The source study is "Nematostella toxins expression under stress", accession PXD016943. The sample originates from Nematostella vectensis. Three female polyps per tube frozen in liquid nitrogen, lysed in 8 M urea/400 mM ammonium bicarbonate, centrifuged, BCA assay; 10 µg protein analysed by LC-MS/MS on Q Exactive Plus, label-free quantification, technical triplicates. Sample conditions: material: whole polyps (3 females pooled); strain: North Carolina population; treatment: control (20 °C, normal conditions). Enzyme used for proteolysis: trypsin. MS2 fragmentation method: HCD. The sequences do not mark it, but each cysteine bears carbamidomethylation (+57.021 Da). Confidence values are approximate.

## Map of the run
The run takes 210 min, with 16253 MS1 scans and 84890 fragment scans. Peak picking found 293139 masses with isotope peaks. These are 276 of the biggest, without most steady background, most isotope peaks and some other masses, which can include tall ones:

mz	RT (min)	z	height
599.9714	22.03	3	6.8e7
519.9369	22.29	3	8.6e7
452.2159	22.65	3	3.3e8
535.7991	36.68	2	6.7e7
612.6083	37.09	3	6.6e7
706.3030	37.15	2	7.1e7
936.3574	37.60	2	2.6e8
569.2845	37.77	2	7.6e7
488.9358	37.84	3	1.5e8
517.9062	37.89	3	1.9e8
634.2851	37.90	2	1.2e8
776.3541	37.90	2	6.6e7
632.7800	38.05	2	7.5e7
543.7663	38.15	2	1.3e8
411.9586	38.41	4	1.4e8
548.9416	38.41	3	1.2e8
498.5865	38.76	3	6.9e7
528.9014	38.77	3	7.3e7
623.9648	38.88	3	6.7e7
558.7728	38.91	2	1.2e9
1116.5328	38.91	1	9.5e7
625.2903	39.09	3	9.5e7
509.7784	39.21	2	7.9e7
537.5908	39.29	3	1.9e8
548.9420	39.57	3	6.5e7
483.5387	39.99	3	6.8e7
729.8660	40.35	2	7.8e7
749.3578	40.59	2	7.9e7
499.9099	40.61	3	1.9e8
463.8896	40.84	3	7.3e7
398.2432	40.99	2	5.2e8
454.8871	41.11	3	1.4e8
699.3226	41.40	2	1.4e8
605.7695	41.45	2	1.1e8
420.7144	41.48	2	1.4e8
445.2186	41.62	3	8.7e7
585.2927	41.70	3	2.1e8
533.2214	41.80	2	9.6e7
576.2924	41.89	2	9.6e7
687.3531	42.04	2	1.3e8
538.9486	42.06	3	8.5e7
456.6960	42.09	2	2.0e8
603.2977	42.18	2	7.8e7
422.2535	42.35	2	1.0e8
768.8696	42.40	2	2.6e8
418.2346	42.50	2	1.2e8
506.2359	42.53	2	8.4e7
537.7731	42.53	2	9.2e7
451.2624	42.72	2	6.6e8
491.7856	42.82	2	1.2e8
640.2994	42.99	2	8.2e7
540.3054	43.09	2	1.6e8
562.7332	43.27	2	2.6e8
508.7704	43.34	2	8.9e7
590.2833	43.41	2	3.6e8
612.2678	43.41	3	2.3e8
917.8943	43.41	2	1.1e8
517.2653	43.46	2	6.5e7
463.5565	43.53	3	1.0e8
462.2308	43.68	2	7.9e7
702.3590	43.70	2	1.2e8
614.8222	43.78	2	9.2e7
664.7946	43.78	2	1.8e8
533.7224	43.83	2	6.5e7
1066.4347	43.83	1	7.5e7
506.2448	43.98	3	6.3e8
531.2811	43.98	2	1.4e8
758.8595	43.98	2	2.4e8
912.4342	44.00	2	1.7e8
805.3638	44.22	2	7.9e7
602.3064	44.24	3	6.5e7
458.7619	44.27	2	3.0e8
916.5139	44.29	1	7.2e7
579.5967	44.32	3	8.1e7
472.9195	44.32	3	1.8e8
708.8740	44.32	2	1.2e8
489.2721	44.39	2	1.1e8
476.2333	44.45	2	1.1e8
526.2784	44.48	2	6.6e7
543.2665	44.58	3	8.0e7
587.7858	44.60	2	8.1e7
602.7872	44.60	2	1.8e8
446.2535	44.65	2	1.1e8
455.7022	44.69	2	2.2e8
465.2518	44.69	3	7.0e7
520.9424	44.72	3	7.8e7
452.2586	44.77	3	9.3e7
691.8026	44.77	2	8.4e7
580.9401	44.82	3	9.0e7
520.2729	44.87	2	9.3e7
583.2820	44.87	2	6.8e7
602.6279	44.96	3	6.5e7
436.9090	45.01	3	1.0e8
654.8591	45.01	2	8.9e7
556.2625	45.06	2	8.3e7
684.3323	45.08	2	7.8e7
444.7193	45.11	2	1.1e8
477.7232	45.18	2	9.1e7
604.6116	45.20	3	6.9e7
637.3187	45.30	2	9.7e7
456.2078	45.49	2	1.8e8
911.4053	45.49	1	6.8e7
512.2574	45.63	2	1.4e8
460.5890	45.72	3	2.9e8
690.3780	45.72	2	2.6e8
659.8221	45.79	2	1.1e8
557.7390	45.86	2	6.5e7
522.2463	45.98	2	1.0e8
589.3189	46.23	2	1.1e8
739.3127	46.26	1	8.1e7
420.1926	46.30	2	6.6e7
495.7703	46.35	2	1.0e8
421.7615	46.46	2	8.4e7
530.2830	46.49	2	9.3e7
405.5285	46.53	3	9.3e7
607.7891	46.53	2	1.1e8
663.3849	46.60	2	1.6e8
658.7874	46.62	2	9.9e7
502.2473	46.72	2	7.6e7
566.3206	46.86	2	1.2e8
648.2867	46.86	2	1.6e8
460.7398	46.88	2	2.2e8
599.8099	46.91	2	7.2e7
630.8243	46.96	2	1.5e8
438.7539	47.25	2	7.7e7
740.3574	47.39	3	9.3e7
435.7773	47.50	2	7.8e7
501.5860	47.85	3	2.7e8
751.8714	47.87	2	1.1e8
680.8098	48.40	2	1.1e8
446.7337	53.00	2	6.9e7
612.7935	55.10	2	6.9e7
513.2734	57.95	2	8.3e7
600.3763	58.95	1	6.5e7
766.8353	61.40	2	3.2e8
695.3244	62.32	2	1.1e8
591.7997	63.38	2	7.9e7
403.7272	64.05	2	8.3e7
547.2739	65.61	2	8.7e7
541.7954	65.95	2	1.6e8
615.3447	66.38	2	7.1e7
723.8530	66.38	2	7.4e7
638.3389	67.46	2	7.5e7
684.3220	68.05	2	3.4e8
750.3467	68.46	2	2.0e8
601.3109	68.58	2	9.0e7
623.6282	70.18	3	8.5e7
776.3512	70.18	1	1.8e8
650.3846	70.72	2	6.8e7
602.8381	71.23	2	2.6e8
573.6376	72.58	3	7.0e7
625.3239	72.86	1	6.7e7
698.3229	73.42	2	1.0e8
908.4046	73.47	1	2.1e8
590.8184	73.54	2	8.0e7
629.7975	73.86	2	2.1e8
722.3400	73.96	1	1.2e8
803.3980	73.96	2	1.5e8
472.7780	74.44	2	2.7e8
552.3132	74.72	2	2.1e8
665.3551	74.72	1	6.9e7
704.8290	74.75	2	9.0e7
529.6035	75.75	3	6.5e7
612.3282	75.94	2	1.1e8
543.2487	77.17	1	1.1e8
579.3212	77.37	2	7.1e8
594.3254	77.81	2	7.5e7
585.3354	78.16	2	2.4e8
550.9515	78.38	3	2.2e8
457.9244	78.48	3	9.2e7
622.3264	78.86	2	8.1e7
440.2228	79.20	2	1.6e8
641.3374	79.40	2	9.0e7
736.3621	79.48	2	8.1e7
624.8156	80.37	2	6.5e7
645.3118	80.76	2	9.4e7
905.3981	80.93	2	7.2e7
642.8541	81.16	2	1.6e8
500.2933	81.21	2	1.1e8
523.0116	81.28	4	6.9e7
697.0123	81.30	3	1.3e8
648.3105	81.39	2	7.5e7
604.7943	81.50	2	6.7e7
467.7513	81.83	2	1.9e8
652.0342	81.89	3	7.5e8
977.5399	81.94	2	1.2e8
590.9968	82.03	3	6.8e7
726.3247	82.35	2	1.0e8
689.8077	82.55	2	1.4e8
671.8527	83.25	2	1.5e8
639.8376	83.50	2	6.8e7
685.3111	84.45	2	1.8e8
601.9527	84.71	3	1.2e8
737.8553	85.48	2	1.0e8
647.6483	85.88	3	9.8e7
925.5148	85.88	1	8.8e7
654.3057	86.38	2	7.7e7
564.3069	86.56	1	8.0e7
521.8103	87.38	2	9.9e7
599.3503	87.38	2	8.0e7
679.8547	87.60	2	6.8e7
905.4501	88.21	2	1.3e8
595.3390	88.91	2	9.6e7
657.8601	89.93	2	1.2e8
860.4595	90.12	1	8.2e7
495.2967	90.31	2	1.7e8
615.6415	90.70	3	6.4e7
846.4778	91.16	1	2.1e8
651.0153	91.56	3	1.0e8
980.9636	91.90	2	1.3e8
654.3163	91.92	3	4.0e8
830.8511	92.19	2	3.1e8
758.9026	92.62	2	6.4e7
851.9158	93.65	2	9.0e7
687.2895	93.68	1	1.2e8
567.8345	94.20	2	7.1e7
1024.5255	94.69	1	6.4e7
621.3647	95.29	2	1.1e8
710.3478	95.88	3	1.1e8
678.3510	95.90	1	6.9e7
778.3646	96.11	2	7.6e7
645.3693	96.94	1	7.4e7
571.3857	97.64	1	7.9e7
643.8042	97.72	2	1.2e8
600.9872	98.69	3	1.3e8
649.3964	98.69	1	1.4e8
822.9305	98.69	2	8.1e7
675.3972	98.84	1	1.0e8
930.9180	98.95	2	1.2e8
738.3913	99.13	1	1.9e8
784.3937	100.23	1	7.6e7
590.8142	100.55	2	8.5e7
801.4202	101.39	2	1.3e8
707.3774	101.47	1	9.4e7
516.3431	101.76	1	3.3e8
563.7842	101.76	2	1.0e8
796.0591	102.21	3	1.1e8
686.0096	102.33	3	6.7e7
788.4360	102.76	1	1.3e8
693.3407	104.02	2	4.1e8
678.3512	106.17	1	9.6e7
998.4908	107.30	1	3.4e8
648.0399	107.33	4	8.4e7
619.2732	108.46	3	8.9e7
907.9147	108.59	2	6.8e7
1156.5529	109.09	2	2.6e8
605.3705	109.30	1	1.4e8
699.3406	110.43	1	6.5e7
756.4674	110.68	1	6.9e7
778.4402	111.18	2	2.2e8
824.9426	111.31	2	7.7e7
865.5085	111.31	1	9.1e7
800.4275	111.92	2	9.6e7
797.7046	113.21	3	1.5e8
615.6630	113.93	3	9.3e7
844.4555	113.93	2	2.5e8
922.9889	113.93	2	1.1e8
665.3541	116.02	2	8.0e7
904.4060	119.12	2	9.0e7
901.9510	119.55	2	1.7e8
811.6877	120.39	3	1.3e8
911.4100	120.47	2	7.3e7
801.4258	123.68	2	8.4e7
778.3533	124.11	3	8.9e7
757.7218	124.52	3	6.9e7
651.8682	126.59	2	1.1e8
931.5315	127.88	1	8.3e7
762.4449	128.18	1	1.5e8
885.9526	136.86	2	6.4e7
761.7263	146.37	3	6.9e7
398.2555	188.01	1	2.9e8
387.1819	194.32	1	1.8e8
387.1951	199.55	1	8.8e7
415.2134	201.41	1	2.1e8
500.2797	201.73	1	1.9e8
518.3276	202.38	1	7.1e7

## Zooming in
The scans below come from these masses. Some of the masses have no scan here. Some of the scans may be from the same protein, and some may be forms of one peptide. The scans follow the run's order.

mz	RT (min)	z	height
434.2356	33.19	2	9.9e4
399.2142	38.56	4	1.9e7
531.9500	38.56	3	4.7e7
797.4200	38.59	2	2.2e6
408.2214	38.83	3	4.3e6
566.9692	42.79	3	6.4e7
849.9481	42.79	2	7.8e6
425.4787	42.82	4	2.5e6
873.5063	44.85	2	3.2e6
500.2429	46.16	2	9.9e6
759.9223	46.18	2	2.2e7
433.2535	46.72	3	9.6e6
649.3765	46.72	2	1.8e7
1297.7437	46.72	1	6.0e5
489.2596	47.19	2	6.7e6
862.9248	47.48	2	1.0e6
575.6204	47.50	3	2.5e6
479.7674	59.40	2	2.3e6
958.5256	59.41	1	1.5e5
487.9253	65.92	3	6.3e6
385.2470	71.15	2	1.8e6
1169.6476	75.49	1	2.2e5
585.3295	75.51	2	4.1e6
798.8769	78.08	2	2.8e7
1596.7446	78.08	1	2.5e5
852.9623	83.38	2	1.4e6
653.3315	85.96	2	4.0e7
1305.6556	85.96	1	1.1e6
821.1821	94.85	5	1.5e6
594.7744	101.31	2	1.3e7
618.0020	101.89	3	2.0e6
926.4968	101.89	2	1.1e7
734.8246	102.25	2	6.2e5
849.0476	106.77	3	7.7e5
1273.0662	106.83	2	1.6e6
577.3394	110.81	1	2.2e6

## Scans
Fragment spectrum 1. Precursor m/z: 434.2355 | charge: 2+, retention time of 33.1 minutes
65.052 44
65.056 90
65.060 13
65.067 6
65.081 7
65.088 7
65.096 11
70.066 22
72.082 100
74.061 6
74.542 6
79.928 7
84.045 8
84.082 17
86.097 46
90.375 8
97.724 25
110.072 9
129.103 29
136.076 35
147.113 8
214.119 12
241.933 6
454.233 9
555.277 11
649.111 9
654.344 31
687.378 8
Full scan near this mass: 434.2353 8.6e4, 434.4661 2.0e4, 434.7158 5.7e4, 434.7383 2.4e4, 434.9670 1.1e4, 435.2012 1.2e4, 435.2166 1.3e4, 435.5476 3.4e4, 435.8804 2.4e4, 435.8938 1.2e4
Call: VNVTYGSK (95%)
Protein: Calponin-homology (CH) domain-containing protein (NEMVEDRAFT_v1g239614, A7RNL3)
Assigned peaks: y1 at 147.113, y4 at 454.233, y5 at 555.277, y6 at 654.344, b2 at 214.119, y1-H2O at 129.103, imm(V) at 72.082, imm(T) at 74.061, imm(K-NH3) at 84.082, imm(Y) at 136.076

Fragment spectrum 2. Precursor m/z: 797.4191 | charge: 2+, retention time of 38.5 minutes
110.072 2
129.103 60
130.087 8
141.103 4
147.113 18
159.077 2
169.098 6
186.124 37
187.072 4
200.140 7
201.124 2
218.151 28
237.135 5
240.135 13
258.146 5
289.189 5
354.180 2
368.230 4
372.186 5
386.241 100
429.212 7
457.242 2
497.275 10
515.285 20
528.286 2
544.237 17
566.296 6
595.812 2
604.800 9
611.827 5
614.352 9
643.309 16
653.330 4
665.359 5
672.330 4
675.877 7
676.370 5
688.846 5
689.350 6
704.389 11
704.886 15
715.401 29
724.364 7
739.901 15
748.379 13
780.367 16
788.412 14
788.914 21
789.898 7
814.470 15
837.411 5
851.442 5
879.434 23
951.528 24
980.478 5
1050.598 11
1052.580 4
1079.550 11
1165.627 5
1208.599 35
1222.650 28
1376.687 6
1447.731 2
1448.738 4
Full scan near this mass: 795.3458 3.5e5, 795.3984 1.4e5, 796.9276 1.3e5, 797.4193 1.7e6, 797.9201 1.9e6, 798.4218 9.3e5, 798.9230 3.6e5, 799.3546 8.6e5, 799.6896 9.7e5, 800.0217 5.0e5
Call: DAGKGDVHVTVEPAAK (99%)
Protein: Calponin-homology (CH) domain-containing protein (NEMVEDRAFT_v1g239614, A7RNL3)
Assigned peaks: y1 at 147.113, y2 at 218.151, y3 at 289.189, y4 at 386.241, y5 at 515.285, y6 at 614.352, y7 at 715.401, y8 at 814.470, y9 at 951.528, y10 at 1050.598, y11 at 1165.627, y12 at 1222.650, y12^2 at 611.827, y13^2 at 675.877, y14^2 at 704.389, y15^2 at 739.901, b2 at 187.072, b4 at 372.186, b5 at 429.212, b6 at 544.237, b7 at 643.309, b8 at 780.367, b9 at 879.434, b10 at 980.478, b11 at 1079.550, b12 at 1208.599, b12^2 at 604.800, b13^2 at 653.330, b14 at 1376.687, b14^2 at 688.846, b15 at 1447.731, b15^2 at 724.364, y1-H2O at 129.103, y1-NH3 at 130.087, y2-H2O at 200.140, y2-NH3 at 201.124, y4-H2O at 368.230, y5-H2O at 497.275, b4-H2O at 354.180, a2 at 159.077, a9 at 851.442, precursor-H2O^2 at 788.412, precursor-NH3^2 at 788.914, internal-PA-CO at 141.103, internal-PA at 169.098, internal-GK at 186.124, internal-VH at 237.135, internal-PAA at 240.135, imm(H) at 110.072, b14^2+i at 689.350, y14^2+i at 704.886

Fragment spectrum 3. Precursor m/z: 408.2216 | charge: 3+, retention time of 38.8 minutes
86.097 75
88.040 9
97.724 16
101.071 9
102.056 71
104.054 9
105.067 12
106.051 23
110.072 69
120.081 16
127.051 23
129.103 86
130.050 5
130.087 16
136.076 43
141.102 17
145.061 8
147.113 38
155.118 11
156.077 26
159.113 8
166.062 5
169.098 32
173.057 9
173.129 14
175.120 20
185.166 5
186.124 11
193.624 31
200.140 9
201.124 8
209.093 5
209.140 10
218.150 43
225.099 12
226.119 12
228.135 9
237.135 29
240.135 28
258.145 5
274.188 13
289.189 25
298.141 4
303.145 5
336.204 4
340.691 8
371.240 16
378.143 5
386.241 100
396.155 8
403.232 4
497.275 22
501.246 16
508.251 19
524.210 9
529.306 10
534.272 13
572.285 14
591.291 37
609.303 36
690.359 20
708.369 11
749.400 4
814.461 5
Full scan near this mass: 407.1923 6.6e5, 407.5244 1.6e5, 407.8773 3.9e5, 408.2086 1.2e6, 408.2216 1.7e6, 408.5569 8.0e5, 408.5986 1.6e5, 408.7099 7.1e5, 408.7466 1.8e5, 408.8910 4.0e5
Compared with scan 2, the neutral mass is about 371.18 Da lighter. Shared peaks include that scan's y1, y2, y3, y4 and y8. Shifted by that mass: that scan's b6 to 173.057 (b2 here), b9 to 508.251 (b5 here), b10 to 609.303 (b6 here), b11 to 708.369 (b7 here).
Call: GDVHVTVEPAAK (99%)
Protein: Calponin-homology (CH) domain-containing protein (NEMVEDRAFT_v1g239614, A7RNL3)
Assigned peaks: y1 at 147.113, y2 at 218.150, y3 at 289.189, y4 at 386.241, y4^2 at 193.624, y5^2 at 258.145, y8 at 814.461, b2 at 173.057, b5 at 508.251, b6 at 609.303, b7 at 708.369, y1-H2O at 129.103, y1-NH3 at 130.087, y2-H2O at 200.140, y2-NH3 at 201.124, y5-H2O at 497.275, b6-H2O at 591.291, b7-H2O at 690.359, a2 at 145.061, internal-PAA at 240.135, internal-EPA at 298.141, internal-VHV at 336.204, imm(D) at 88.040, imm(E) at 102.056, imm(H) at 110.072

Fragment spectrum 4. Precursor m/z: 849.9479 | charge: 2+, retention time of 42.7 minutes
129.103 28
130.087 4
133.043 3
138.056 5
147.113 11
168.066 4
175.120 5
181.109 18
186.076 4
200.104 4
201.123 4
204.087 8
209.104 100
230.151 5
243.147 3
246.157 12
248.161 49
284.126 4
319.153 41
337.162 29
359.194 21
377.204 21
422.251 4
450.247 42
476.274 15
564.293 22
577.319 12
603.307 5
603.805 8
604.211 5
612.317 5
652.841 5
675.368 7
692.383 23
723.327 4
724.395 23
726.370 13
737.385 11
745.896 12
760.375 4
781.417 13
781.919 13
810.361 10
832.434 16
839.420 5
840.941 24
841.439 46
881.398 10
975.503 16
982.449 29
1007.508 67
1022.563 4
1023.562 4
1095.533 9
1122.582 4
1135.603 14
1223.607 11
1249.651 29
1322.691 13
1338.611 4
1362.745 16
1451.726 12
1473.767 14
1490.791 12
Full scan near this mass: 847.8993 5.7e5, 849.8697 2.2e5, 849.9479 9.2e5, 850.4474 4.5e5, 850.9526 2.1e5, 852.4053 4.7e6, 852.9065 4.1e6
Call: HAQLNKPADFTVETK (99%)
Protein: Calponin-homology (CH) domain-containing protein (NEMVEDRAFT_v1g239614, A7RNL3)
Assigned peaks: y1 at 147.113, y2 at 248.161, y3 at 377.204, y4 at 476.274, y5 at 577.319, y6 at 724.395, y7 at 839.420, y9 at 1007.508, y10 at 1135.603, y11 at 1249.651, y12 at 1362.745, y13 at 1490.791, y13^2 at 745.896, y14^2 at 781.417, b2 at 209.104, b3 at 337.162, b4 at 450.247, b5 at 564.293, b6 at 692.383, b9 at 975.503, b10 at 1122.582, b11 at 1223.607, b11^2 at 612.317, b12 at 1322.691, b13 at 1451.726, b13^2 at 726.370, y1-H2O at 129.103, y1-NH3 at 130.087, y2-H2O at 230.151, y3-H2O at 359.194, y13-NH3 at 1473.767, y13-NH3^2 at 737.385, b3-H2O at 319.153, b6-NH3 at 675.368, b11-H2O^2 at 603.307, b11-NH3^2 at 603.805, b12-H2O^2 at 652.841, a2 at 181.109, a4 at 422.251, precursor-H2O^2 at 840.941, precursor-NH3^2 at 841.439, internal-AQ at 200.104, internal-TV at 201.123, internal-NK at 243.147, internal-PAD at 284.126, y14^2+i at 781.919

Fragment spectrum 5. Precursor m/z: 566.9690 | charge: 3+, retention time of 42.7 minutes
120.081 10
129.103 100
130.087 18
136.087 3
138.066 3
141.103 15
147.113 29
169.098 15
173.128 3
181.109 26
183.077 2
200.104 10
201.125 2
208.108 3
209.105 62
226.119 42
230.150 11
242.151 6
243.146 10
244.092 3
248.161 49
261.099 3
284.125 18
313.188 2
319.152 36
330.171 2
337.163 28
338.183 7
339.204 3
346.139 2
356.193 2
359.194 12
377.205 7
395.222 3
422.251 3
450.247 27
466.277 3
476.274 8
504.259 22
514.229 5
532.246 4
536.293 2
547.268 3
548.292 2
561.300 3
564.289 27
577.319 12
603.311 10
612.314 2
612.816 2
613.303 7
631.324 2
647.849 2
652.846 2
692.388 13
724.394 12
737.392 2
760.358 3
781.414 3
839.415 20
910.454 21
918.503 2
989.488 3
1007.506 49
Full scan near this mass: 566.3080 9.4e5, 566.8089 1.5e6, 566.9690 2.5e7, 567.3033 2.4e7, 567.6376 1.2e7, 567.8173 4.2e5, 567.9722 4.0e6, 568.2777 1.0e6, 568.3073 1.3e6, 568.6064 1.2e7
Same neutral mass as scan 4, at another charge and at about the same time. Shared peaks include scan 4's y2, y3, y4, y5, y6, y7, y9 and y14^2.
Call: HAQLNKPADFTVETK (99%)
Protein: Calponin-homology (CH) domain-containing protein (NEMVEDRAFT_v1g239614, A7RNL3)
Assigned peaks: y1 at 147.113, y2 at 248.161, y3 at 377.205, y4 at 476.274, y5 at 577.319, y6 at 724.394, y7 at 839.415, y8 at 910.454, y9 at 1007.506, y9^2 at 504.259, y14^2 at 781.414, b2 at 209.105, b3 at 337.163, b4 at 450.247, b5 at 564.289, b6 at 692.388, b7^2 at 395.222, b11^2 at 612.314, y1-H2O at 129.103, y1-NH3 at 130.087, y2-H2O at 230.150, y3-H2O at 359.194, y9-H2O at 989.488, y13-NH3^2 at 737.392, b3-H2O at 319.152, b5-NH3 at 547.268, b6-NH3^2 at 338.183, b11-H2O^2 at 603.311, b12-H2O^2 at 652.846, a2 at 181.109, a4 at 422.251, a5 at 536.293, precursor-NH3^3 at 561.300, internal-PA-CO at 141.103, internal-PA at 169.098, internal-TV-CO at 173.128, internal-AQ at 200.104, internal-TV at 201.125, internal-QL at 242.151, internal-NK at 243.146, internal-PAD at 284.125, internal-AQL at 313.188, internal-QLN at 356.193, internal-PADFT at 532.246, imm(F) at 120.081, b11^2+i at 612.816

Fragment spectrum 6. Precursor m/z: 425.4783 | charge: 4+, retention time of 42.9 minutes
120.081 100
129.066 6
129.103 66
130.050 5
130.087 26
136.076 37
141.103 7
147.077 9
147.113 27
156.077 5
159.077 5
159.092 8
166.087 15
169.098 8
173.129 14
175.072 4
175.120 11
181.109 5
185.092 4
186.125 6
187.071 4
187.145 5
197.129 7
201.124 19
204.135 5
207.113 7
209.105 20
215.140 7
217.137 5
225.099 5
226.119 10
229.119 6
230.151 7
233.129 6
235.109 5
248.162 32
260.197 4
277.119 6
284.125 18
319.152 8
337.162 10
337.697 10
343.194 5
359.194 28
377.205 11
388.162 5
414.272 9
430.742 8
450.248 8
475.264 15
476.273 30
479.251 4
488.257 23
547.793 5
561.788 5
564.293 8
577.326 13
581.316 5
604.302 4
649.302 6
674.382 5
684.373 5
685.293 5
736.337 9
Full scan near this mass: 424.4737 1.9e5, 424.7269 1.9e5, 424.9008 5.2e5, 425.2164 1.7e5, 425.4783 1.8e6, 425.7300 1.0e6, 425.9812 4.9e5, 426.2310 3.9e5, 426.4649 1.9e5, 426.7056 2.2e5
The same neutral mass as scan 5, at another charge and at about the same time. Shared peaks include that scan's b3, b4, b5, y1, y2, y3, y4 and y5.
Call: HAQLNKPADFTVETK (99%)
Protein: Calponin-homology (CH) domain-containing protein (NEMVEDRAFT_v1g239614, A7RNL3)
Assigned peaks: y1 at 147.113, y2 at 248.162, y3 at 377.205, y4 at 476.273, y5 at 577.326, b2 at 209.105, b3 at 337.162, b4 at 450.248, b5 at 564.293, b8^2 at 430.742, b9^2 at 488.257, b10^2 at 561.788, y1-H2O at 129.103, y1-NH3 at 130.087, y2-H2O at 230.151, y3-H2O at 359.194, b3-H2O at 319.152, b6-H2O at 674.382, b9-H2O^2 at 479.251, a2 at 181.109, internal-PA-CO at 141.103, internal-AD-CO at 159.077, internal-PA at 169.098, internal-TV-CO at 173.129, internal-AD at 187.071, internal-TV at 201.124, internal-VE at 229.119, internal-PAD at 284.125, imm(F) at 120.081

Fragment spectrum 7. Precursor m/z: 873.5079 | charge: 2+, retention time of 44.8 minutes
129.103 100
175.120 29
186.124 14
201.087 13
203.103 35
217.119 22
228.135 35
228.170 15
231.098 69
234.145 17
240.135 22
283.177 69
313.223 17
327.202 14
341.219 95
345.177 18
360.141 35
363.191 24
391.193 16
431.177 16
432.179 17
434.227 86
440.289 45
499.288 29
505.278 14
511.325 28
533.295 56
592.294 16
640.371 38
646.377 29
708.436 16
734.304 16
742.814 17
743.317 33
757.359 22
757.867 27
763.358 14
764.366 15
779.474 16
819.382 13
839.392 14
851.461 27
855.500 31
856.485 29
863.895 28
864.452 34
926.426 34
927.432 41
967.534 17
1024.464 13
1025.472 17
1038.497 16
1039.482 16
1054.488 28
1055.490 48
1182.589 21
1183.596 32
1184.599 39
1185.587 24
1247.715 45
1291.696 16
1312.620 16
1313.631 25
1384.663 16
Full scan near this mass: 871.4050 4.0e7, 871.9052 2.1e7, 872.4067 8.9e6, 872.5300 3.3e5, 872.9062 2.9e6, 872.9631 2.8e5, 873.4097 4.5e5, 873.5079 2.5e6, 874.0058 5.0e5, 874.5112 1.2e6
Call: VKVAGPGVAPTGVNPGKPT (45%) / other (55%)
Protein: Calponin-homology (CH) domain-containing protein (NEMVEDRAFT_v1g239614, A7RNL3), if the peptide is right
Assigned peaks: y2 at 217.119, y5 at 499.288, y10 at 967.534, y14 at 1291.696, b2 at 228.170, b8 at 708.436, b9 at 779.474, b14 at 1247.715, y3-H2O at 327.202

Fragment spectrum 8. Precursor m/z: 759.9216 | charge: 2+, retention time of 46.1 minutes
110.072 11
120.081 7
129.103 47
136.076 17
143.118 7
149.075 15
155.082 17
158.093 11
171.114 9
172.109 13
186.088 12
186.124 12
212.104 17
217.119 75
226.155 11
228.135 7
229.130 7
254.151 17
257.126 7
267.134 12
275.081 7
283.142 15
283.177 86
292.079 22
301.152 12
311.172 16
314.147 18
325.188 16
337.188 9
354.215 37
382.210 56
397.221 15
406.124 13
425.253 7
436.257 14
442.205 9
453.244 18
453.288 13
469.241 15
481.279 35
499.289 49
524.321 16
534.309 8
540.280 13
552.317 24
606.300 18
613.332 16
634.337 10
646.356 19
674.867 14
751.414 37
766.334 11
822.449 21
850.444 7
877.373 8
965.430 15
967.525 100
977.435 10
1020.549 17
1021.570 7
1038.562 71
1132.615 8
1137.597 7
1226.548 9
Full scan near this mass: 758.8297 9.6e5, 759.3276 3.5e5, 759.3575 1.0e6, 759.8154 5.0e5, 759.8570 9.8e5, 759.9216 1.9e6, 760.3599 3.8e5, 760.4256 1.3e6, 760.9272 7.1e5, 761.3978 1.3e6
Call: VAGPGVAPTGVNPGKPT (99%)
Protein: Calponin-homology (CH) domain-containing protein (NEMVEDRAFT_v1g239614, A7RNL3)
Assigned peaks: y2 at 217.119, y5 at 499.289, y6 at 613.332, y10 at 967.525, y11 at 1038.562, y14^2 at 646.356, y15^2 at 674.867, b2 at 171.114, b3 at 228.135, b4 at 325.188, b5 at 382.210, b6 at 481.279, b7 at 552.317, b12 at 1020.549, b7-H2O at 534.309, a2 at 143.118, a5 at 354.215, a7 at 524.321, internal-GP at 155.082, internal-GK at 186.124, internal-NP at 212.104, internal-KP at 226.155, internal-PGV at 254.151, internal-AGPG at 283.142, internal-PGK at 283.177, internal-VNP at 311.172, internal-NPGK at 397.221, internal-PTGVN at 469.241

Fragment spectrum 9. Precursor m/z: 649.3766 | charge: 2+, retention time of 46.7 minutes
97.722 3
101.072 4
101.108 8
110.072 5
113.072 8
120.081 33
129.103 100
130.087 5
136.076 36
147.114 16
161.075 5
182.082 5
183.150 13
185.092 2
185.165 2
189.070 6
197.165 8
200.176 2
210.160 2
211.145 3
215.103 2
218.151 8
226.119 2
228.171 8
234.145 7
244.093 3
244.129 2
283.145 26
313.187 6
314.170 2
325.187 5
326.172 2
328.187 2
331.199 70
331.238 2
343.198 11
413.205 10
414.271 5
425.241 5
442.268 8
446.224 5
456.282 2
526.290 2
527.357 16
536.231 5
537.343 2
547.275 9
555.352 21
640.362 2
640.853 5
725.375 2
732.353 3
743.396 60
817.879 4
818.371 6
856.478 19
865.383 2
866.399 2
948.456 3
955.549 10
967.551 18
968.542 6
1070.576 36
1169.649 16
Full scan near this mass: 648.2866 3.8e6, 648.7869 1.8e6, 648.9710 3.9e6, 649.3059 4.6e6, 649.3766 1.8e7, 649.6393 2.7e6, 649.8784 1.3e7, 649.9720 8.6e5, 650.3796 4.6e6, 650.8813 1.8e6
Call: KVDVLPVTDPSK (99%)
Protein: Calponin-homology (CH) domain-containing protein (NEMVEDRAFT_v1g239614, A7RNL3)
Assigned peaks: y1 at 147.114, y2 at 234.145, y3 at 331.199, y4 at 446.224, y5 at 547.275, y7 at 743.396, y8 at 856.478, y9 at 955.549, y10 at 1070.576, y11 at 1169.649, b2 at 228.171, b3 at 343.198, b4 at 442.268, b5 at 555.352, b9 at 967.551, y1-H2O at 129.103, y1-NH3 at 130.087, y3-H2O at 313.187, y3-NH3 at 314.170, b2-H2O at 210.160, b2-NH3 at 211.145, b3-H2O at 325.187, b3-NH3 at 326.172, b4-NH3 at 425.241, b5-H2O at 537.343, a1 at 101.108, a2 at 200.176, a4 at 414.271, a5 at 527.357, internal-PS at 185.092, internal-VD at 215.103, internal-DVL at 328.187, internal-PVTD at 413.205

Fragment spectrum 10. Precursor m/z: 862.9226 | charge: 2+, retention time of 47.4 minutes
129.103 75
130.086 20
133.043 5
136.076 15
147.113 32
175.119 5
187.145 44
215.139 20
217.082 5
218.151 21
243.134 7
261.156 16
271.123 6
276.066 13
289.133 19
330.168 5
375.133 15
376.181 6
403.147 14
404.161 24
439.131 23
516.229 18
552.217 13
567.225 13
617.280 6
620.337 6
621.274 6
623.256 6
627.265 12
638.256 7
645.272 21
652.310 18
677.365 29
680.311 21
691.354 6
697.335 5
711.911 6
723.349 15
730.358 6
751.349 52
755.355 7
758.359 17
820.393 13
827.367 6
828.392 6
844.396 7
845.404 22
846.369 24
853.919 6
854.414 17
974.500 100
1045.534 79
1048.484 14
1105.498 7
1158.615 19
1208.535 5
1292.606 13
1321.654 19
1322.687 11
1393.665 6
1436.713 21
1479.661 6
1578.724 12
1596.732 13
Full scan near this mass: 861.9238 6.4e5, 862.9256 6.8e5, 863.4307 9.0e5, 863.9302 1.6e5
Call: KCDYIAPAEGPYNVK (99%)
Protein: Calponin-homology (CH) domain-containing protein (NEMVEDRAFT_v1g239614, A7RNL3)
Assigned peaks: y1 at 147.113, y5 at 620.337, y6 at 677.365, y9 at 974.500, y10 at 1045.534, y11 at 1158.615, y13 at 1436.713, y14 at 1596.732, b2 at 289.133, b3 at 404.161, b4 at 567.225, b5 at 680.311, b6 at 751.349, b9 at 1048.484, b10 at 1105.498, b13 at 1479.661, b14 at 1578.724, y1-H2O at 129.103, y1-NH3 at 130.086, b2-H2O at 271.123, b9-NH3^2 at 516.229, a5 at 652.310, a6 at 723.349, precursor-H2O^2 at 853.919, precursor-NH3^2 at 854.414, internal-CD at 276.066, internal-CDY at 439.131, internal-CDYI at 552.217, imm(C(cam)) at 133.043, imm(Y) at 136.076

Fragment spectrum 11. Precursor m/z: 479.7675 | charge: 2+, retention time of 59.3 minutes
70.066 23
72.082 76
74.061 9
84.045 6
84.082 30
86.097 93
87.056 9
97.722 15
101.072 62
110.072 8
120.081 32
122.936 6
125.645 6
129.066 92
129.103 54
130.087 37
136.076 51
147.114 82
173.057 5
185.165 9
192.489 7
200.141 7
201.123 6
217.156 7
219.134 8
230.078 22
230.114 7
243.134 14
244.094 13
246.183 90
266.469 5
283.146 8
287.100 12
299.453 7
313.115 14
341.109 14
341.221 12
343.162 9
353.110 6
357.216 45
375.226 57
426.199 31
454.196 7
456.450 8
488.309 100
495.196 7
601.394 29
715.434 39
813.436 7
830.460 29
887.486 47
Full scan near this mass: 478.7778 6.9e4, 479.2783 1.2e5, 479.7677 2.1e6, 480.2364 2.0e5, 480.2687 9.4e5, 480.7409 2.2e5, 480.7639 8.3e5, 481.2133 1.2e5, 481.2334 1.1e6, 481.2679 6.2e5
Call: AGDNLLEVK (99%)
Protein: Calponin-homology (CH) domain-containing protein (NEMVEDRAFT_v1g239614, A7RNL3)
Assigned peaks: y1 at 147.114, y2 at 246.183, y3 at 375.226, y4 at 488.309, y5 at 601.394, y6 at 715.434, y7 at 830.460, y8 at 887.486, b2 at 129.066, b3 at 244.094, y1-H2O at 129.103, y1-NH3 at 130.087, y3-H2O at 357.216, y7-NH3 at 813.436, b4-NH3 at 341.109, b5-NH3 at 454.196, a2 at 101.072, internal-GD at 173.057, internal-DN at 230.078, internal-LE at 243.134, internal-GDN at 287.100, internal-NLL at 341.221, internal-DNL at 343.162, imm(V) at 72.082, imm(E-H2O) at 84.045, imm(K-NH3) at 84.082, imm(L/I) at 86.097, imm(N) at 87.056

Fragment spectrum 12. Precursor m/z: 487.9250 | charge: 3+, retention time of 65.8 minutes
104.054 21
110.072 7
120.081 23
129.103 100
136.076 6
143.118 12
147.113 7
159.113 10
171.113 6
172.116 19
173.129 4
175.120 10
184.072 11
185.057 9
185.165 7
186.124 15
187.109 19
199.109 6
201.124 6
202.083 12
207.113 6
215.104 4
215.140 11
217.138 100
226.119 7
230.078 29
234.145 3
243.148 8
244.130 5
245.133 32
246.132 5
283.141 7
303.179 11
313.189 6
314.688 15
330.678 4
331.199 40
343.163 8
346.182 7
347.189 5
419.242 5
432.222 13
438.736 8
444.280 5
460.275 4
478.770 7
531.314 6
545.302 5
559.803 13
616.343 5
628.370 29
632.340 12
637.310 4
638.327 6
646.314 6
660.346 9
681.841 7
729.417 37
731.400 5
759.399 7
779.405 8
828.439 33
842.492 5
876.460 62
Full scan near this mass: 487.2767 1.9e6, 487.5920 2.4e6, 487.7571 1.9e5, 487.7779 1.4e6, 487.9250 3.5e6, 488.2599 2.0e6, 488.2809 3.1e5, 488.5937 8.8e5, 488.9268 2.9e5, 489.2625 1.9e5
Call: VSFGDKPAPGSPFR (90%) / NDLGGKPFSLEGAR isolated at M+1 (5%)
Protein: Calponin-homology (CH) domain-containing protein (NEMVEDRAFT_v1g239614, A7RNL3)
Assigned peaks (best match): y1 at 175.120, y3 at 419.242, y6 at 660.346, y6^2 at 330.678, y8 at 828.439, y9^2 at 478.770, y12^2 at 638.327, y13^2 at 681.841, b2 at 187.109, a2 at 159.113, imm(F) at 120.081
Probable co-eluting peptide: MITPSLPSK [z=2] - y1 at 147.113, y2 at 234.145, b2 at 245.133, y3 at 331.199, b3 at 346.182, y4 at 444.280, y5 at 531.314, y6 at 628.370, y7 at 729.417

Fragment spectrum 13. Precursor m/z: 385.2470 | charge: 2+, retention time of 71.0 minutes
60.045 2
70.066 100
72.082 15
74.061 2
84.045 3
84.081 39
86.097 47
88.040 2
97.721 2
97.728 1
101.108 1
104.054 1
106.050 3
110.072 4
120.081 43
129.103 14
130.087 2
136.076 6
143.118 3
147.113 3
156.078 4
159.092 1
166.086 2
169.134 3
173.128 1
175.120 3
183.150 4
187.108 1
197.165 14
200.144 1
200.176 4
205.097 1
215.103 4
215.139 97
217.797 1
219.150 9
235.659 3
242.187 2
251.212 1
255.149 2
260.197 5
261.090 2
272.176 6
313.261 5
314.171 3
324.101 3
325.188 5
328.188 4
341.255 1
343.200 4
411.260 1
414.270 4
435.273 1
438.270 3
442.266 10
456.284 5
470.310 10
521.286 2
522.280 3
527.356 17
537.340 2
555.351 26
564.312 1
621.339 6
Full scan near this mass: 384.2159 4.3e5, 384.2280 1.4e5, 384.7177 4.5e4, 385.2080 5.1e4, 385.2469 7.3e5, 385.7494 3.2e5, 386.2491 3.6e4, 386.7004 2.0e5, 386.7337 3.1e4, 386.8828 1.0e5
Call: KVDVIPV (35%) / KVDVLPV (35%) / other (30%)
Protein: Calponin-homology (CH) domain-containing protein (NEMVEDRAFT_v1g239614, A7RNL3), if the peptide is right
Assigned peaks (best match): y2 at 215.139, b3 at 343.200, b4 at 442.266, b5 at 555.351, b3-H2O at 325.188, b5-H2O at 537.340, a1 at 101.108, a2 at 200.176, a4 at 414.270, a5 at 527.356, internal-VD-CO at 187.108, internal-VD at 215.103, internal-VDV at 314.171, internal-DVI at 328.188, imm(P) at 70.066, imm(V) at 72.082, imm(K-NH3) at 84.081, imm(L/I) at 86.097, imm(D) at 88.040

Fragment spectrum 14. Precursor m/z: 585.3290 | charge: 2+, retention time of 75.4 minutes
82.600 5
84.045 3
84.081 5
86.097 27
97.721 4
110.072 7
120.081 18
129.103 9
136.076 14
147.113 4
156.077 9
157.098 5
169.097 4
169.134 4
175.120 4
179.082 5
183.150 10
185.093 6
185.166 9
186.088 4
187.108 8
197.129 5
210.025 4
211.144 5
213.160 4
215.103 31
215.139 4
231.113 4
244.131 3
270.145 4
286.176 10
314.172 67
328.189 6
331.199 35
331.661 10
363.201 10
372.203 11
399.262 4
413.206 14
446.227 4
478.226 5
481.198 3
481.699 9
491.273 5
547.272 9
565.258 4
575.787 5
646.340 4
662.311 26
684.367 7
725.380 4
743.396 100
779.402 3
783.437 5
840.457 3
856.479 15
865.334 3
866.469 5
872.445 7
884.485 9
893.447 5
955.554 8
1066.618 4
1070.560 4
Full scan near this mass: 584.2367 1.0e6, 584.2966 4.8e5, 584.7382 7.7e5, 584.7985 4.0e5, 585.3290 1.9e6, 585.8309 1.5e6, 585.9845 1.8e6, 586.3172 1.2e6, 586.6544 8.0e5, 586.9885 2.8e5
Compared with scan 9, this peptide measures about 128.10 Da lighter. Recurring here: that scan's y1, y3, y4, y5, y7, y8 and y9. Shifted by that mass: scan 9's b3 to 215.103 (b2 here), b4 to 314.172 (b3 here).
Call: VDVLPVTDPSK (99%)
Protein: Calponin-homology (CH) domain-containing protein (NEMVEDRAFT_v1g239614, A7RNL3)
Assigned peaks: y1 at 147.113, y3 at 331.199, y4 at 446.227, y5 at 547.272, y6 at 646.340, y7 at 743.396, y7^2 at 372.203, y8 at 856.479, y9 at 955.554, b2 at 215.103, b3 at 314.172, y1-H2O at 129.103, y7-H2O at 725.380, a2 at 187.108, a3 at 286.176, internal-PS-CO at 157.098, internal-PV-CO at 169.134, internal-LP-CO at 183.150, internal-PS at 185.093, internal-VL-CO at 185.166, internal-PV at 197.129, internal-LP at 211.144, internal-VL at 213.160, internal-DVL at 328.189, internal-PVTD at 413.206, imm(K-NH3) at 84.081, imm(L/I) at 86.097

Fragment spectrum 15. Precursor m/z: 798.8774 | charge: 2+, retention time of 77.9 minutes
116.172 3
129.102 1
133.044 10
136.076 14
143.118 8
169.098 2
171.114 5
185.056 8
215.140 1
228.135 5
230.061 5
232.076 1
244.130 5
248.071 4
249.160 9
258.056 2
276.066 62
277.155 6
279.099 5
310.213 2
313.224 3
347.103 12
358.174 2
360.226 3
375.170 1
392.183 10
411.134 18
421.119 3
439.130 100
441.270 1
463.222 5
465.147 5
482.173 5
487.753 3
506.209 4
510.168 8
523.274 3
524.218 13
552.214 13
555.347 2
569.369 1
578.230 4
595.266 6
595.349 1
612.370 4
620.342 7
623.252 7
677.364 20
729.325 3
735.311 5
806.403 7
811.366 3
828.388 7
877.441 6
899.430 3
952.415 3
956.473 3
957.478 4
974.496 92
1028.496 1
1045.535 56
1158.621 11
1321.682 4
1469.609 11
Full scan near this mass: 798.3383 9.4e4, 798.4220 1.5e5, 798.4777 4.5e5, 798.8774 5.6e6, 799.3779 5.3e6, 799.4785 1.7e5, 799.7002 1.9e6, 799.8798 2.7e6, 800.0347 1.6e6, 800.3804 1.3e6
Relative to scan 10, this peptide measures about 128.09 Da lighter. Recurring here: that scan's y5, y6, y9, y10 and y11. Moved by the same mass: scan 10's b3 to 276.066 (b2 here), b4 to 439.130 (b3 here), b5 to 552.214 (b4 here), b6 to 623.252 (b5 here).
Call: CDYIAPAEGPYNVK (99%)
Protein: Calponin-homology (CH) domain-containing protein (NEMVEDRAFT_v1g239614, A7RNL3)
Assigned peaks: y3 at 360.226, y5 at 620.342, y6 at 677.364, y7 at 806.403, y8 at 877.441, y9 at 974.496, y9^2 at 487.753, y10 at 1045.535, y10^2 at 523.274, y11 at 1158.621, y12 at 1321.682, b2 at 276.066, b3 at 439.130, b4 at 552.214, b5 at 623.252, y1-H2O at 129.102, y9-NH3 at 957.478, b2-H2O at 258.056, b3-H2O at 421.119, a1 at 133.044, a2 at 248.071, a3 at 411.134, a4 at 524.218, internal-AP at 169.098, internal-YI-CO at 249.160, internal-YI at 277.155, internal-DY at 279.099, internal-PYN at 375.170, internal-DYI at 392.183, internal-DYIA at 463.222, imm(Y) at 136.076

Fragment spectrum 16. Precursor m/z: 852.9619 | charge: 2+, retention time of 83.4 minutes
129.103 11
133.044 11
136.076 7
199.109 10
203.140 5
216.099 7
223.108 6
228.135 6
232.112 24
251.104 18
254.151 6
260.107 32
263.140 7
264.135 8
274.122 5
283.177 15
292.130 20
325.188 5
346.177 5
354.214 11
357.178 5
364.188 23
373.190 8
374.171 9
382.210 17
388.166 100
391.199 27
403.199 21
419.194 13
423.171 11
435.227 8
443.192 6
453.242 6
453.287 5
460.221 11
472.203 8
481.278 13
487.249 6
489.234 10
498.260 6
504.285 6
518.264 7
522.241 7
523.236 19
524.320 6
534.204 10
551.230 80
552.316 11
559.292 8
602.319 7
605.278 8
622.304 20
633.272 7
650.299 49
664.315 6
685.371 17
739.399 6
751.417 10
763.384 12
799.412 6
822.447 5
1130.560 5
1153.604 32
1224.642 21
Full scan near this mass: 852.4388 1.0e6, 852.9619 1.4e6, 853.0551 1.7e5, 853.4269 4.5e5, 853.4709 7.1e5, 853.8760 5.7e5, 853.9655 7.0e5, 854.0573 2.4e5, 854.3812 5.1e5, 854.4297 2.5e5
Compared with scan 8, this peptide measures about 186.08 Da heavier. The peaks in common include that scan's b3, b4, b5, b6 and b7. Moved by the same mass: that scan's y2 to 403.199 (y3 here), y5 to 685.371 (y6 here), y6 to 799.412 (y7 here), y10 to 1153.604 (y11 here), y11 to 1224.642 (y12 here).
Call: VAGPGVAPTGVNPGKPTW (90%)
Protein: Calponin-homology (CH) domain-containing protein (NEMVEDRAFT_v1g239614, A7RNL3)
Assigned peaks: y3 at 403.199, y6 at 685.371, y7 at 799.412, y11 at 1153.604, y12 at 1224.642, y15^2 at 739.399, b3 at 228.135, b4 at 325.188, b5 at 382.210, b6 at 481.278, b7 at 552.316, a5 at 354.214, a6 at 453.287, a7 at 524.320

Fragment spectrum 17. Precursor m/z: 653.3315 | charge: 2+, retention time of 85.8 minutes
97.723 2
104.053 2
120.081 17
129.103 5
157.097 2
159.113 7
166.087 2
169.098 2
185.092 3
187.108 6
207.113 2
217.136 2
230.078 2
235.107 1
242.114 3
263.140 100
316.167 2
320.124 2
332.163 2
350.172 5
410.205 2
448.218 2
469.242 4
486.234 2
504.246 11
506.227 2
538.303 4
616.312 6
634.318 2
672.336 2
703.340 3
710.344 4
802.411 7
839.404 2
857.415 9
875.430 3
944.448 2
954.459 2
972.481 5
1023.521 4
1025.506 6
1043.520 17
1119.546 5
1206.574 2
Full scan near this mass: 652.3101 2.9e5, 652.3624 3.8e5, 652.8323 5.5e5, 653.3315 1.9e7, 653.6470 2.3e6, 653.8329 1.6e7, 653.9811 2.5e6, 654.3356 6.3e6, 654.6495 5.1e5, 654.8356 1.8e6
Compared with scan 12, this peptide measures about 156.10 Da lighter. Shared peaks include that scan's b2. Shifted by that mass: that scan's y3 to 263.140 (y2 here), y6 to 504.246 (y5 here), y8 to 672.336 (y7 here).
Call: VSFGDKPAPGSPF (99%)
Protein: Calponin-homology (CH) domain-containing protein (NEMVEDRAFT_v1g239614, A7RNL3)
Assigned peaks: y1 at 166.087, y2 at 263.140, y3 at 350.172, y5 at 504.246, y7 at 672.336, y10 at 972.481, y11 at 1119.546, y12 at 1206.574, b2 at 187.108, b5 at 506.227, b6 at 634.318, b8 at 802.411, b11 at 1043.520, y3-H2O at 332.163, y5-H2O at 486.234, b2-H2O at 169.098, b3-H2O at 316.167, b6-H2O at 616.312, b11-H2O at 1025.506, a2 at 159.113, internal-SP-CO at 157.097, internal-SP at 185.092, internal-SF-CO at 207.113, internal-SF at 235.107, internal-PGS at 242.114, internal-FGD at 320.124, internal-PAPGS at 410.205, internal-FGDK at 448.218, imm(F) at 120.081

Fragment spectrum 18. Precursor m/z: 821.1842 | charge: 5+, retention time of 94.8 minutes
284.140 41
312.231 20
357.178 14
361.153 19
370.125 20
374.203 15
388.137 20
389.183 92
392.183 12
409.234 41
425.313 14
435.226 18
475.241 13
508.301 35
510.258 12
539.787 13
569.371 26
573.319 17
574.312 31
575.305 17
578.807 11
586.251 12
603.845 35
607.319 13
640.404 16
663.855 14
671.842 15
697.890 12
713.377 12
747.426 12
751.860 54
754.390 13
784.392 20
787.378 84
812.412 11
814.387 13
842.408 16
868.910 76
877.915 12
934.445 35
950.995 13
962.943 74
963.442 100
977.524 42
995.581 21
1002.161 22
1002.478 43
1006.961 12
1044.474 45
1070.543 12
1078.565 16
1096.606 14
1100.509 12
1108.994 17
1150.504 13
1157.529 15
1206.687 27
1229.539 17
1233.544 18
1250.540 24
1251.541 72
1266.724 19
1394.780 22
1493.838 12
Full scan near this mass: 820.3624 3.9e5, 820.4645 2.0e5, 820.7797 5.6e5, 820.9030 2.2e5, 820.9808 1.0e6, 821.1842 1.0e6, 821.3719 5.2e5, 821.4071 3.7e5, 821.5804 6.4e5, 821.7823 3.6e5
Call: VVDDLNQPVKCDIEEEEYGMYACTYTPEKDVPHR isolated at M+2 (90%)
Protein: Calponin-homology (CH) domain-containing protein (NEMVEDRAFT_v1g239614, A7RNL3)
Assigned peaks: y3 at 409.234, y4 at 508.301, y8 at 977.524, y9 at 1078.565, y9^2 at 539.787, y11^2 at 671.842, y12^2 at 751.860, y13^2 at 787.378, y14^2 at 868.910, y16^2 at 962.943, y17^2 at 1044.474, y18^2 at 1108.994, b7 at 784.392, b15^2 at 877.915, b17^2 at 1006.961, y20-NH3^2 at 1229.539, internal-EEE-H2O at 370.125, internal-EEE at 388.137, y16^2+i at 963.442

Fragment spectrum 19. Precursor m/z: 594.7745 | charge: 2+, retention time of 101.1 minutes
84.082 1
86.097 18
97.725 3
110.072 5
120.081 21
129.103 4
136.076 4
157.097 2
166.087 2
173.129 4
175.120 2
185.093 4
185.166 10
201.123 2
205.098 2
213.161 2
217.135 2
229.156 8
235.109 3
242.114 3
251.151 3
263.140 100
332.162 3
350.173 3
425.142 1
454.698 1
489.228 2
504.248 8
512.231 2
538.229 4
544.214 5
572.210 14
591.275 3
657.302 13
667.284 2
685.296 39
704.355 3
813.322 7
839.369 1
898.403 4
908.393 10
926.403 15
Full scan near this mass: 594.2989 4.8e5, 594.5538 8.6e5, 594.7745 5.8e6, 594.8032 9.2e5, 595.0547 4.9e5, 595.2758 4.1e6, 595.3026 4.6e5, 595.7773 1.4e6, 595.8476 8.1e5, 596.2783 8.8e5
Call: FGDDHIPGSPF (99%)
Protein: Calponin-homology (CH) domain-containing protein (NEMVEDRAFT_v1g239614, A7RNL3)
Assigned peaks: y1 at 166.087, y2 at 263.140, y3 at 350.173, y5 at 504.248, b2 at 205.098, b5 at 572.210, b6 at 685.296, b8 at 839.369, b9 at 926.403, b10^2 at 512.231, y3-H2O at 332.162, b6-H2O at 667.284, b9-H2O at 908.393, b9-H2O^2 at 454.698, a5 at 544.214, a6 at 657.302, a9 at 898.403, internal-SP-CO at 157.097, internal-SP at 185.093, internal-PGS at 242.114, internal-HI at 251.151, internal-GDDH at 425.142, imm(L/I) at 86.097, imm(H) at 110.072, imm(F) at 120.081

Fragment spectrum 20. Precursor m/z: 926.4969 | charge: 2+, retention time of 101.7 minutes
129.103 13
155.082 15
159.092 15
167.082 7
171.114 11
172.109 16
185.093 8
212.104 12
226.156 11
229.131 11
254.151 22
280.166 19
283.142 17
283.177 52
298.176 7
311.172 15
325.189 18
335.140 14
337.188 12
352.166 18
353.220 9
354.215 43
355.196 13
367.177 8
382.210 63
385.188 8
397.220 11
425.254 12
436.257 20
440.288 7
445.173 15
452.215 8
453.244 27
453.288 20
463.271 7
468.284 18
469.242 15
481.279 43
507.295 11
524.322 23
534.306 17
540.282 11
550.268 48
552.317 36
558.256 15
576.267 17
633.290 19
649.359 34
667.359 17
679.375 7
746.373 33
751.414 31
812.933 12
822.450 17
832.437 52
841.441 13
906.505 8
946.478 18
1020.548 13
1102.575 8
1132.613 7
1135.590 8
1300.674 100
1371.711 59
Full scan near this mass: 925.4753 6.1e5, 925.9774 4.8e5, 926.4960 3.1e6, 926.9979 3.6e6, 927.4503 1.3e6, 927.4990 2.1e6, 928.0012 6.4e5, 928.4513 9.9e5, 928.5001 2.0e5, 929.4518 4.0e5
Against scan 16, the neutral mass is about 147.07 Da heavier. Shared peaks include that scan's b4, b5, b6 and b7. Moved by the same mass: scan 16's y3 to 550.268 (y4 here), y6 to 832.437 (y7 here), y7 to 946.478 (y8 here), y11 to 1300.674 (y12 here), y12 to 1371.711 (y13 here).
Call: VAGPGVAPTGVNPGKPTWF (99%)
Protein: Calponin-homology (CH) domain-containing protein (NEMVEDRAFT_v1g239614, A7RNL3)
Assigned peaks: y2 at 352.166, y4 at 550.268, y7 at 832.437, y8 at 946.478, y10 at 1102.575, y12 at 1300.674, y13 at 1371.711, y16^2 at 812.933, y17^2 at 841.441, b2 at 171.114, b4 at 325.189, b5 at 382.210, b6 at 481.279, b7 at 552.317, b11 at 906.505, b12 at 1020.548, b6-H2O at 463.271, b7-H2O at 534.306, a5 at 354.215, a7 at 524.322, internal-GP at 155.082, internal-NP at 212.104, internal-KP at 226.156, internal-PGV at 254.151, internal-AGPG at 283.142, internal-PGK at 283.177, internal-VNP at 311.172, internal-PTGV at 355.196, internal-PTW-H2O at 367.177, internal-PTW at 385.188, internal-NPGK at 397.220, internal-PTGVN at 469.242, internal-PGKPTW at 667.359, imm(W) at 159.092

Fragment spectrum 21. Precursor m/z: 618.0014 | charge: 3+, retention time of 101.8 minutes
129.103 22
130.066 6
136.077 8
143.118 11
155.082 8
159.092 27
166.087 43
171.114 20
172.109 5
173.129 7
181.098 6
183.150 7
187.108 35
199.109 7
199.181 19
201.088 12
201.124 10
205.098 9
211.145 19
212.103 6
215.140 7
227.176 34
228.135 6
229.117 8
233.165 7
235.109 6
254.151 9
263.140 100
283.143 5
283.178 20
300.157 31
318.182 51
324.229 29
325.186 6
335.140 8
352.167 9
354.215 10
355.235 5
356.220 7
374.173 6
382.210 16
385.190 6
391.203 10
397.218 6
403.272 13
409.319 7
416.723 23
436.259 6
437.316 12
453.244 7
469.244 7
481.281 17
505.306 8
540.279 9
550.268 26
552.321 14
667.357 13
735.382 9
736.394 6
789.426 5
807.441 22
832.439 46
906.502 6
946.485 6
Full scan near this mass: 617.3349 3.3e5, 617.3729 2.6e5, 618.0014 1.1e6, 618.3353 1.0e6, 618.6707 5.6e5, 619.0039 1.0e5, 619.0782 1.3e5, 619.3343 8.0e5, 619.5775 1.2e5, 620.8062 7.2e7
The same neutral mass as scan 20, at another charge and at about the same time. The peaks in common include that scan's b5, b6, b7, b11, y2, y4, y7 and y8.
Call: VAGPGVAPTGVNPGKPTWF (99%)
Protein: Calponin-homology (CH) domain-containing protein (NEMVEDRAFT_v1g239614, A7RNL3)
Assigned peaks: y1 at 166.087, y2 at 352.167, y4 at 550.268, y6 at 735.382, y7 at 832.439, y7^2 at 416.723, y8 at 946.485, b2 at 171.114, b3 at 228.135, b4 at 325.186, b5 at 382.210, b6 at 481.281, b7 at 552.321, b10 at 807.441, b11 at 906.502, b10-H2O at 789.426, a2 at 143.118, a5 at 354.215, internal-GPG at 212.103, internal-PGV at 254.151, internal-AGPG at 283.143, internal-PGK at 283.178, internal-PTW at 385.190, internal-PTGVN at 469.244, internal-PGKPTW at 667.357, imm(W) at 159.092

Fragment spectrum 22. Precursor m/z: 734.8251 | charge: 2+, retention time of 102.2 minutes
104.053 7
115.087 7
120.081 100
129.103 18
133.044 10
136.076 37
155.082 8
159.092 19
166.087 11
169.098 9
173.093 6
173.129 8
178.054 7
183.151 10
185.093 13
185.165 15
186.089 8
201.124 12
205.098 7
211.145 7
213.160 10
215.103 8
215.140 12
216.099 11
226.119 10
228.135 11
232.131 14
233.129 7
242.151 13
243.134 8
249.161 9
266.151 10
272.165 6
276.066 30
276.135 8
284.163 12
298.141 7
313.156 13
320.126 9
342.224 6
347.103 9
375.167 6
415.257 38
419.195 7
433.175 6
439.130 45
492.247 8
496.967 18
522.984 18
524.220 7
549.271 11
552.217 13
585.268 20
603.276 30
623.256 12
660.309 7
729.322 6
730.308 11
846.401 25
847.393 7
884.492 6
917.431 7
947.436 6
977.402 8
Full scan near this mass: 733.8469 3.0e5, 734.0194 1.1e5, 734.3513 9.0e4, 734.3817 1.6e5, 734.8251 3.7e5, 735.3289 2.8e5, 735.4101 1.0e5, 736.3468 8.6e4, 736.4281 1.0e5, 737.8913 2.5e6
Relative to scan 15, the neutral mass is about 128.10 Da lighter. The peaks in common include that scan's b2, b3, b4 and b5. Moved by the same mass: that scan's y5 to 492.247 (y4 here), y6 to 549.271 (y5 here), y9 to 846.401 (y8 here), y10 to 917.431 (y9 here).
Call: CDYIAPAEGPYNV (90%)
Protein: Calponin-homology (CH) domain-containing protein (NEMVEDRAFT_v1g239614, A7RNL3)
Assigned peaks: y2 at 232.131, y4 at 492.247, y5 at 549.271, y8 at 846.401, y9 at 917.431, b2 at 276.066, b3 at 439.130, b4 at 552.217, b5 at 623.256, b9 at 977.402, y2-NH3 at 215.103, y6-H2O at 660.309, a1 at 133.044, a4 at 524.220, internal-PAE at 298.141, internal-PYN at 375.167, imm(Y) at 136.076

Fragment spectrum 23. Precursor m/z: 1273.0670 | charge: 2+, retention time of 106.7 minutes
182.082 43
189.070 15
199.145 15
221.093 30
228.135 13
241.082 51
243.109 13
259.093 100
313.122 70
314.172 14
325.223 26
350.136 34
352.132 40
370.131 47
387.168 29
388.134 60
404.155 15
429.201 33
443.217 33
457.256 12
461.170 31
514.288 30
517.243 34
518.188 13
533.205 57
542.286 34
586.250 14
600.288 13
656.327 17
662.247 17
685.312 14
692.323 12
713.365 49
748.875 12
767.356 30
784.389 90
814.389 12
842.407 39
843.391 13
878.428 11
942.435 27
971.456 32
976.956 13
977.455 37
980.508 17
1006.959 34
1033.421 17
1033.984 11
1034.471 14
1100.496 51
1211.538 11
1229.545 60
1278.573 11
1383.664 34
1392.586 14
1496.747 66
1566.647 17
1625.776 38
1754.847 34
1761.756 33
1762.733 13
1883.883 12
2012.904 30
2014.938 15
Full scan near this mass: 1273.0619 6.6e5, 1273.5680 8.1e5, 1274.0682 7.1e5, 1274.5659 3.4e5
Call: VVDDLNQPVKCDIEEEEYGMY (99%)
Protein: Calponin-homology (CH) domain-containing protein (NEMVEDRAFT_v1g239614, A7RNL3)
Assigned peaks: y1 at 182.082, y2 at 313.122, y4 at 533.205, y5 at 662.247, y14 at 1761.756, b2 at 199.145, b3 at 314.172, b4 at 429.201, b5 at 542.286, b6 at 656.327, b7 at 784.389, b9 at 980.508, b12 at 1383.664, b12^2 at 692.323, b13 at 1496.747, b13^2 at 748.875, b14 at 1625.776, b15 at 1754.847, b16 at 1883.883, b16^2 at 942.435, b17 at 2012.904, b17^2 at 1006.959, y3-H2O at 352.132, b7-NH3 at 767.356, a5 at 514.288, internal-GM at 189.070, internal-YG at 221.093, internal-LN at 228.135, internal-EE-H2O at 241.082, internal-NQ at 243.109, internal-EE at 259.093, internal-PVK at 325.223, internal-EYG at 350.136, internal-EEE at 388.134, internal-VDDL at 443.217, internal-KCDI at 517.243, internal-PVKCDI at 713.365

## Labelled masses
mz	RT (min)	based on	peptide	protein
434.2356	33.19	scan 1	VNVTYGSK	Calponin-homology (CH) domain-containing protein (A7RNL3)
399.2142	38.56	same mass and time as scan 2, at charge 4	DAGKGDVHVTVEPAAK	Calponin-homology (CH) domain-containing protein (A7RNL3)
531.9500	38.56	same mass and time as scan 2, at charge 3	DAGKGDVHVTVEPAAK	Calponin-homology (CH) domain-containing protein (A7RNL3)
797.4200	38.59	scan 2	DAGKGDVHVTVEPAAK	Calponin-homology (CH) domain-containing protein (A7RNL3)
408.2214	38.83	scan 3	GDVHVTVEPAAK	Calponin-homology (CH) domain-containing protein (A7RNL3)
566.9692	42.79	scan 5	HAQLNKPADFTVETK	Calponin-homology (CH) domain-containing protein (A7RNL3)
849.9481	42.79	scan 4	HAQLNKPADFTVETK	Calponin-homology (CH) domain-containing protein (A7RNL3)
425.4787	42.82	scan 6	HAQLNKPADFTVETK	Calponin-homology (CH) domain-containing protein (A7RNL3)
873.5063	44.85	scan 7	VKVAGPGVAPTGVNPGKPT (only a guess)	Calponin-homology (CH) domain-containing protein (A7RNL3), if the peptide is right
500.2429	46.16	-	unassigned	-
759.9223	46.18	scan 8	VAGPGVAPTGVNPGKPT	Calponin-homology (CH) domain-containing protein (A7RNL3)
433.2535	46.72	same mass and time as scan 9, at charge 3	KVDVLPVTDPSK	Calponin-homology (CH) domain-containing protein (A7RNL3)
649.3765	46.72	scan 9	KVDVLPVTDPSK	Calponin-homology (CH) domain-containing protein (A7RNL3)
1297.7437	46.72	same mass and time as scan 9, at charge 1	KVDVLPVTDPSK	Calponin-homology (CH) domain-containing protein (A7RNL3)
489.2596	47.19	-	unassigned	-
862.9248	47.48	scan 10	KCDYIAPAEGPYNVK	Calponin-homology (CH) domain-containing protein (A7RNL3)
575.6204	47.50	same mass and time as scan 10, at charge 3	KCDYIAPAEGPYNVK	Calponin-homology (CH) domain-containing protein (A7RNL3)
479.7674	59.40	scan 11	AGDNLLEVK	Calponin-homology (CH) domain-containing protein (A7RNL3)
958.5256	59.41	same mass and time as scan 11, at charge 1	AGDNLLEVK	Calponin-homology (CH) domain-containing protein (A7RNL3)
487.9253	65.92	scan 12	VSFGDKPAPGSPFR	Calponin-homology (CH) domain-containing protein (A7RNL3)
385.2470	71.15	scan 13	KVDVIPV (only a guess)	Calponin-homology (CH) domain-containing protein (A7RNL3), if the peptide is right
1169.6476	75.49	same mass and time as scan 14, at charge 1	VDVLPVTDPSK	Calponin-homology (CH) domain-containing protein (A7RNL3)
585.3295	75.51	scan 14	VDVLPVTDPSK	Calponin-homology (CH) domain-containing protein (A7RNL3)
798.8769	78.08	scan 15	CDYIAPAEGPYNVK	Calponin-homology (CH) domain-containing protein (A7RNL3)
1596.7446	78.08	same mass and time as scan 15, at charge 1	CDYIAPAEGPYNVK	Calponin-homology (CH) domain-containing protein (A7RNL3)
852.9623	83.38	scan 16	VAGPGVAPTGVNPGKPTW	Calponin-homology (CH) domain-containing protein (A7RNL3)
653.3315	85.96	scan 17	VSFGDKPAPGSPF	Calponin-homology (CH) domain-containing protein (A7RNL3)
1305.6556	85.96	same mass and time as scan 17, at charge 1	VSFGDKPAPGSPF	Calponin-homology (CH) domain-containing protein (A7RNL3)
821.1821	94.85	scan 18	VVDDLNQPVKCDIEEEEYGMYACTYTPEKDVPHR isolated at M+2	Calponin-homology (CH) domain-containing protein (A7RNL3)
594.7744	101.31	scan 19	FGDDHIPGSPF	Calponin-homology (CH) domain-containing protein (A7RNL3)
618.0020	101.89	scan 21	VAGPGVAPTGVNPGKPTWF	Calponin-homology (CH) domain-containing protein (A7RNL3)
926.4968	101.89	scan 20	VAGPGVAPTGVNPGKPTWF	Calponin-homology (CH) domain-containing protein (A7RNL3)
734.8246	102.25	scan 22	CDYIAPAEGPYNV	Calponin-homology (CH) domain-containing protein (A7RNL3)
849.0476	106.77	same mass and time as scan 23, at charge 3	VVDDLNQPVKCDIEEEEYGMY	Calponin-homology (CH) domain-containing protein (A7RNL3)
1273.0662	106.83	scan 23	VVDDLNQPVKCDIEEEEYGMY	Calponin-homology (CH) domain-containing protein (A7RNL3)
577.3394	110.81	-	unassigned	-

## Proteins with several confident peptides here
- Scans 1, 2, 3, 4, 5, 6, 8, 9, 10, 11, 12, 14, 15, 16, 17, 18, 19, 20, 21, 22 and 23: 18 peptides of Calponin-homology (CH) domain-containing protein (NEMVEDRAFT_v1g239614, A7RNL3). These scans cover residues 1316-1366, 1388-1406, 1412-1427, 1446-1474, 1558-1580 and 1590-1604 of its 3367 residues. Scans 7 and 13 may belong here too.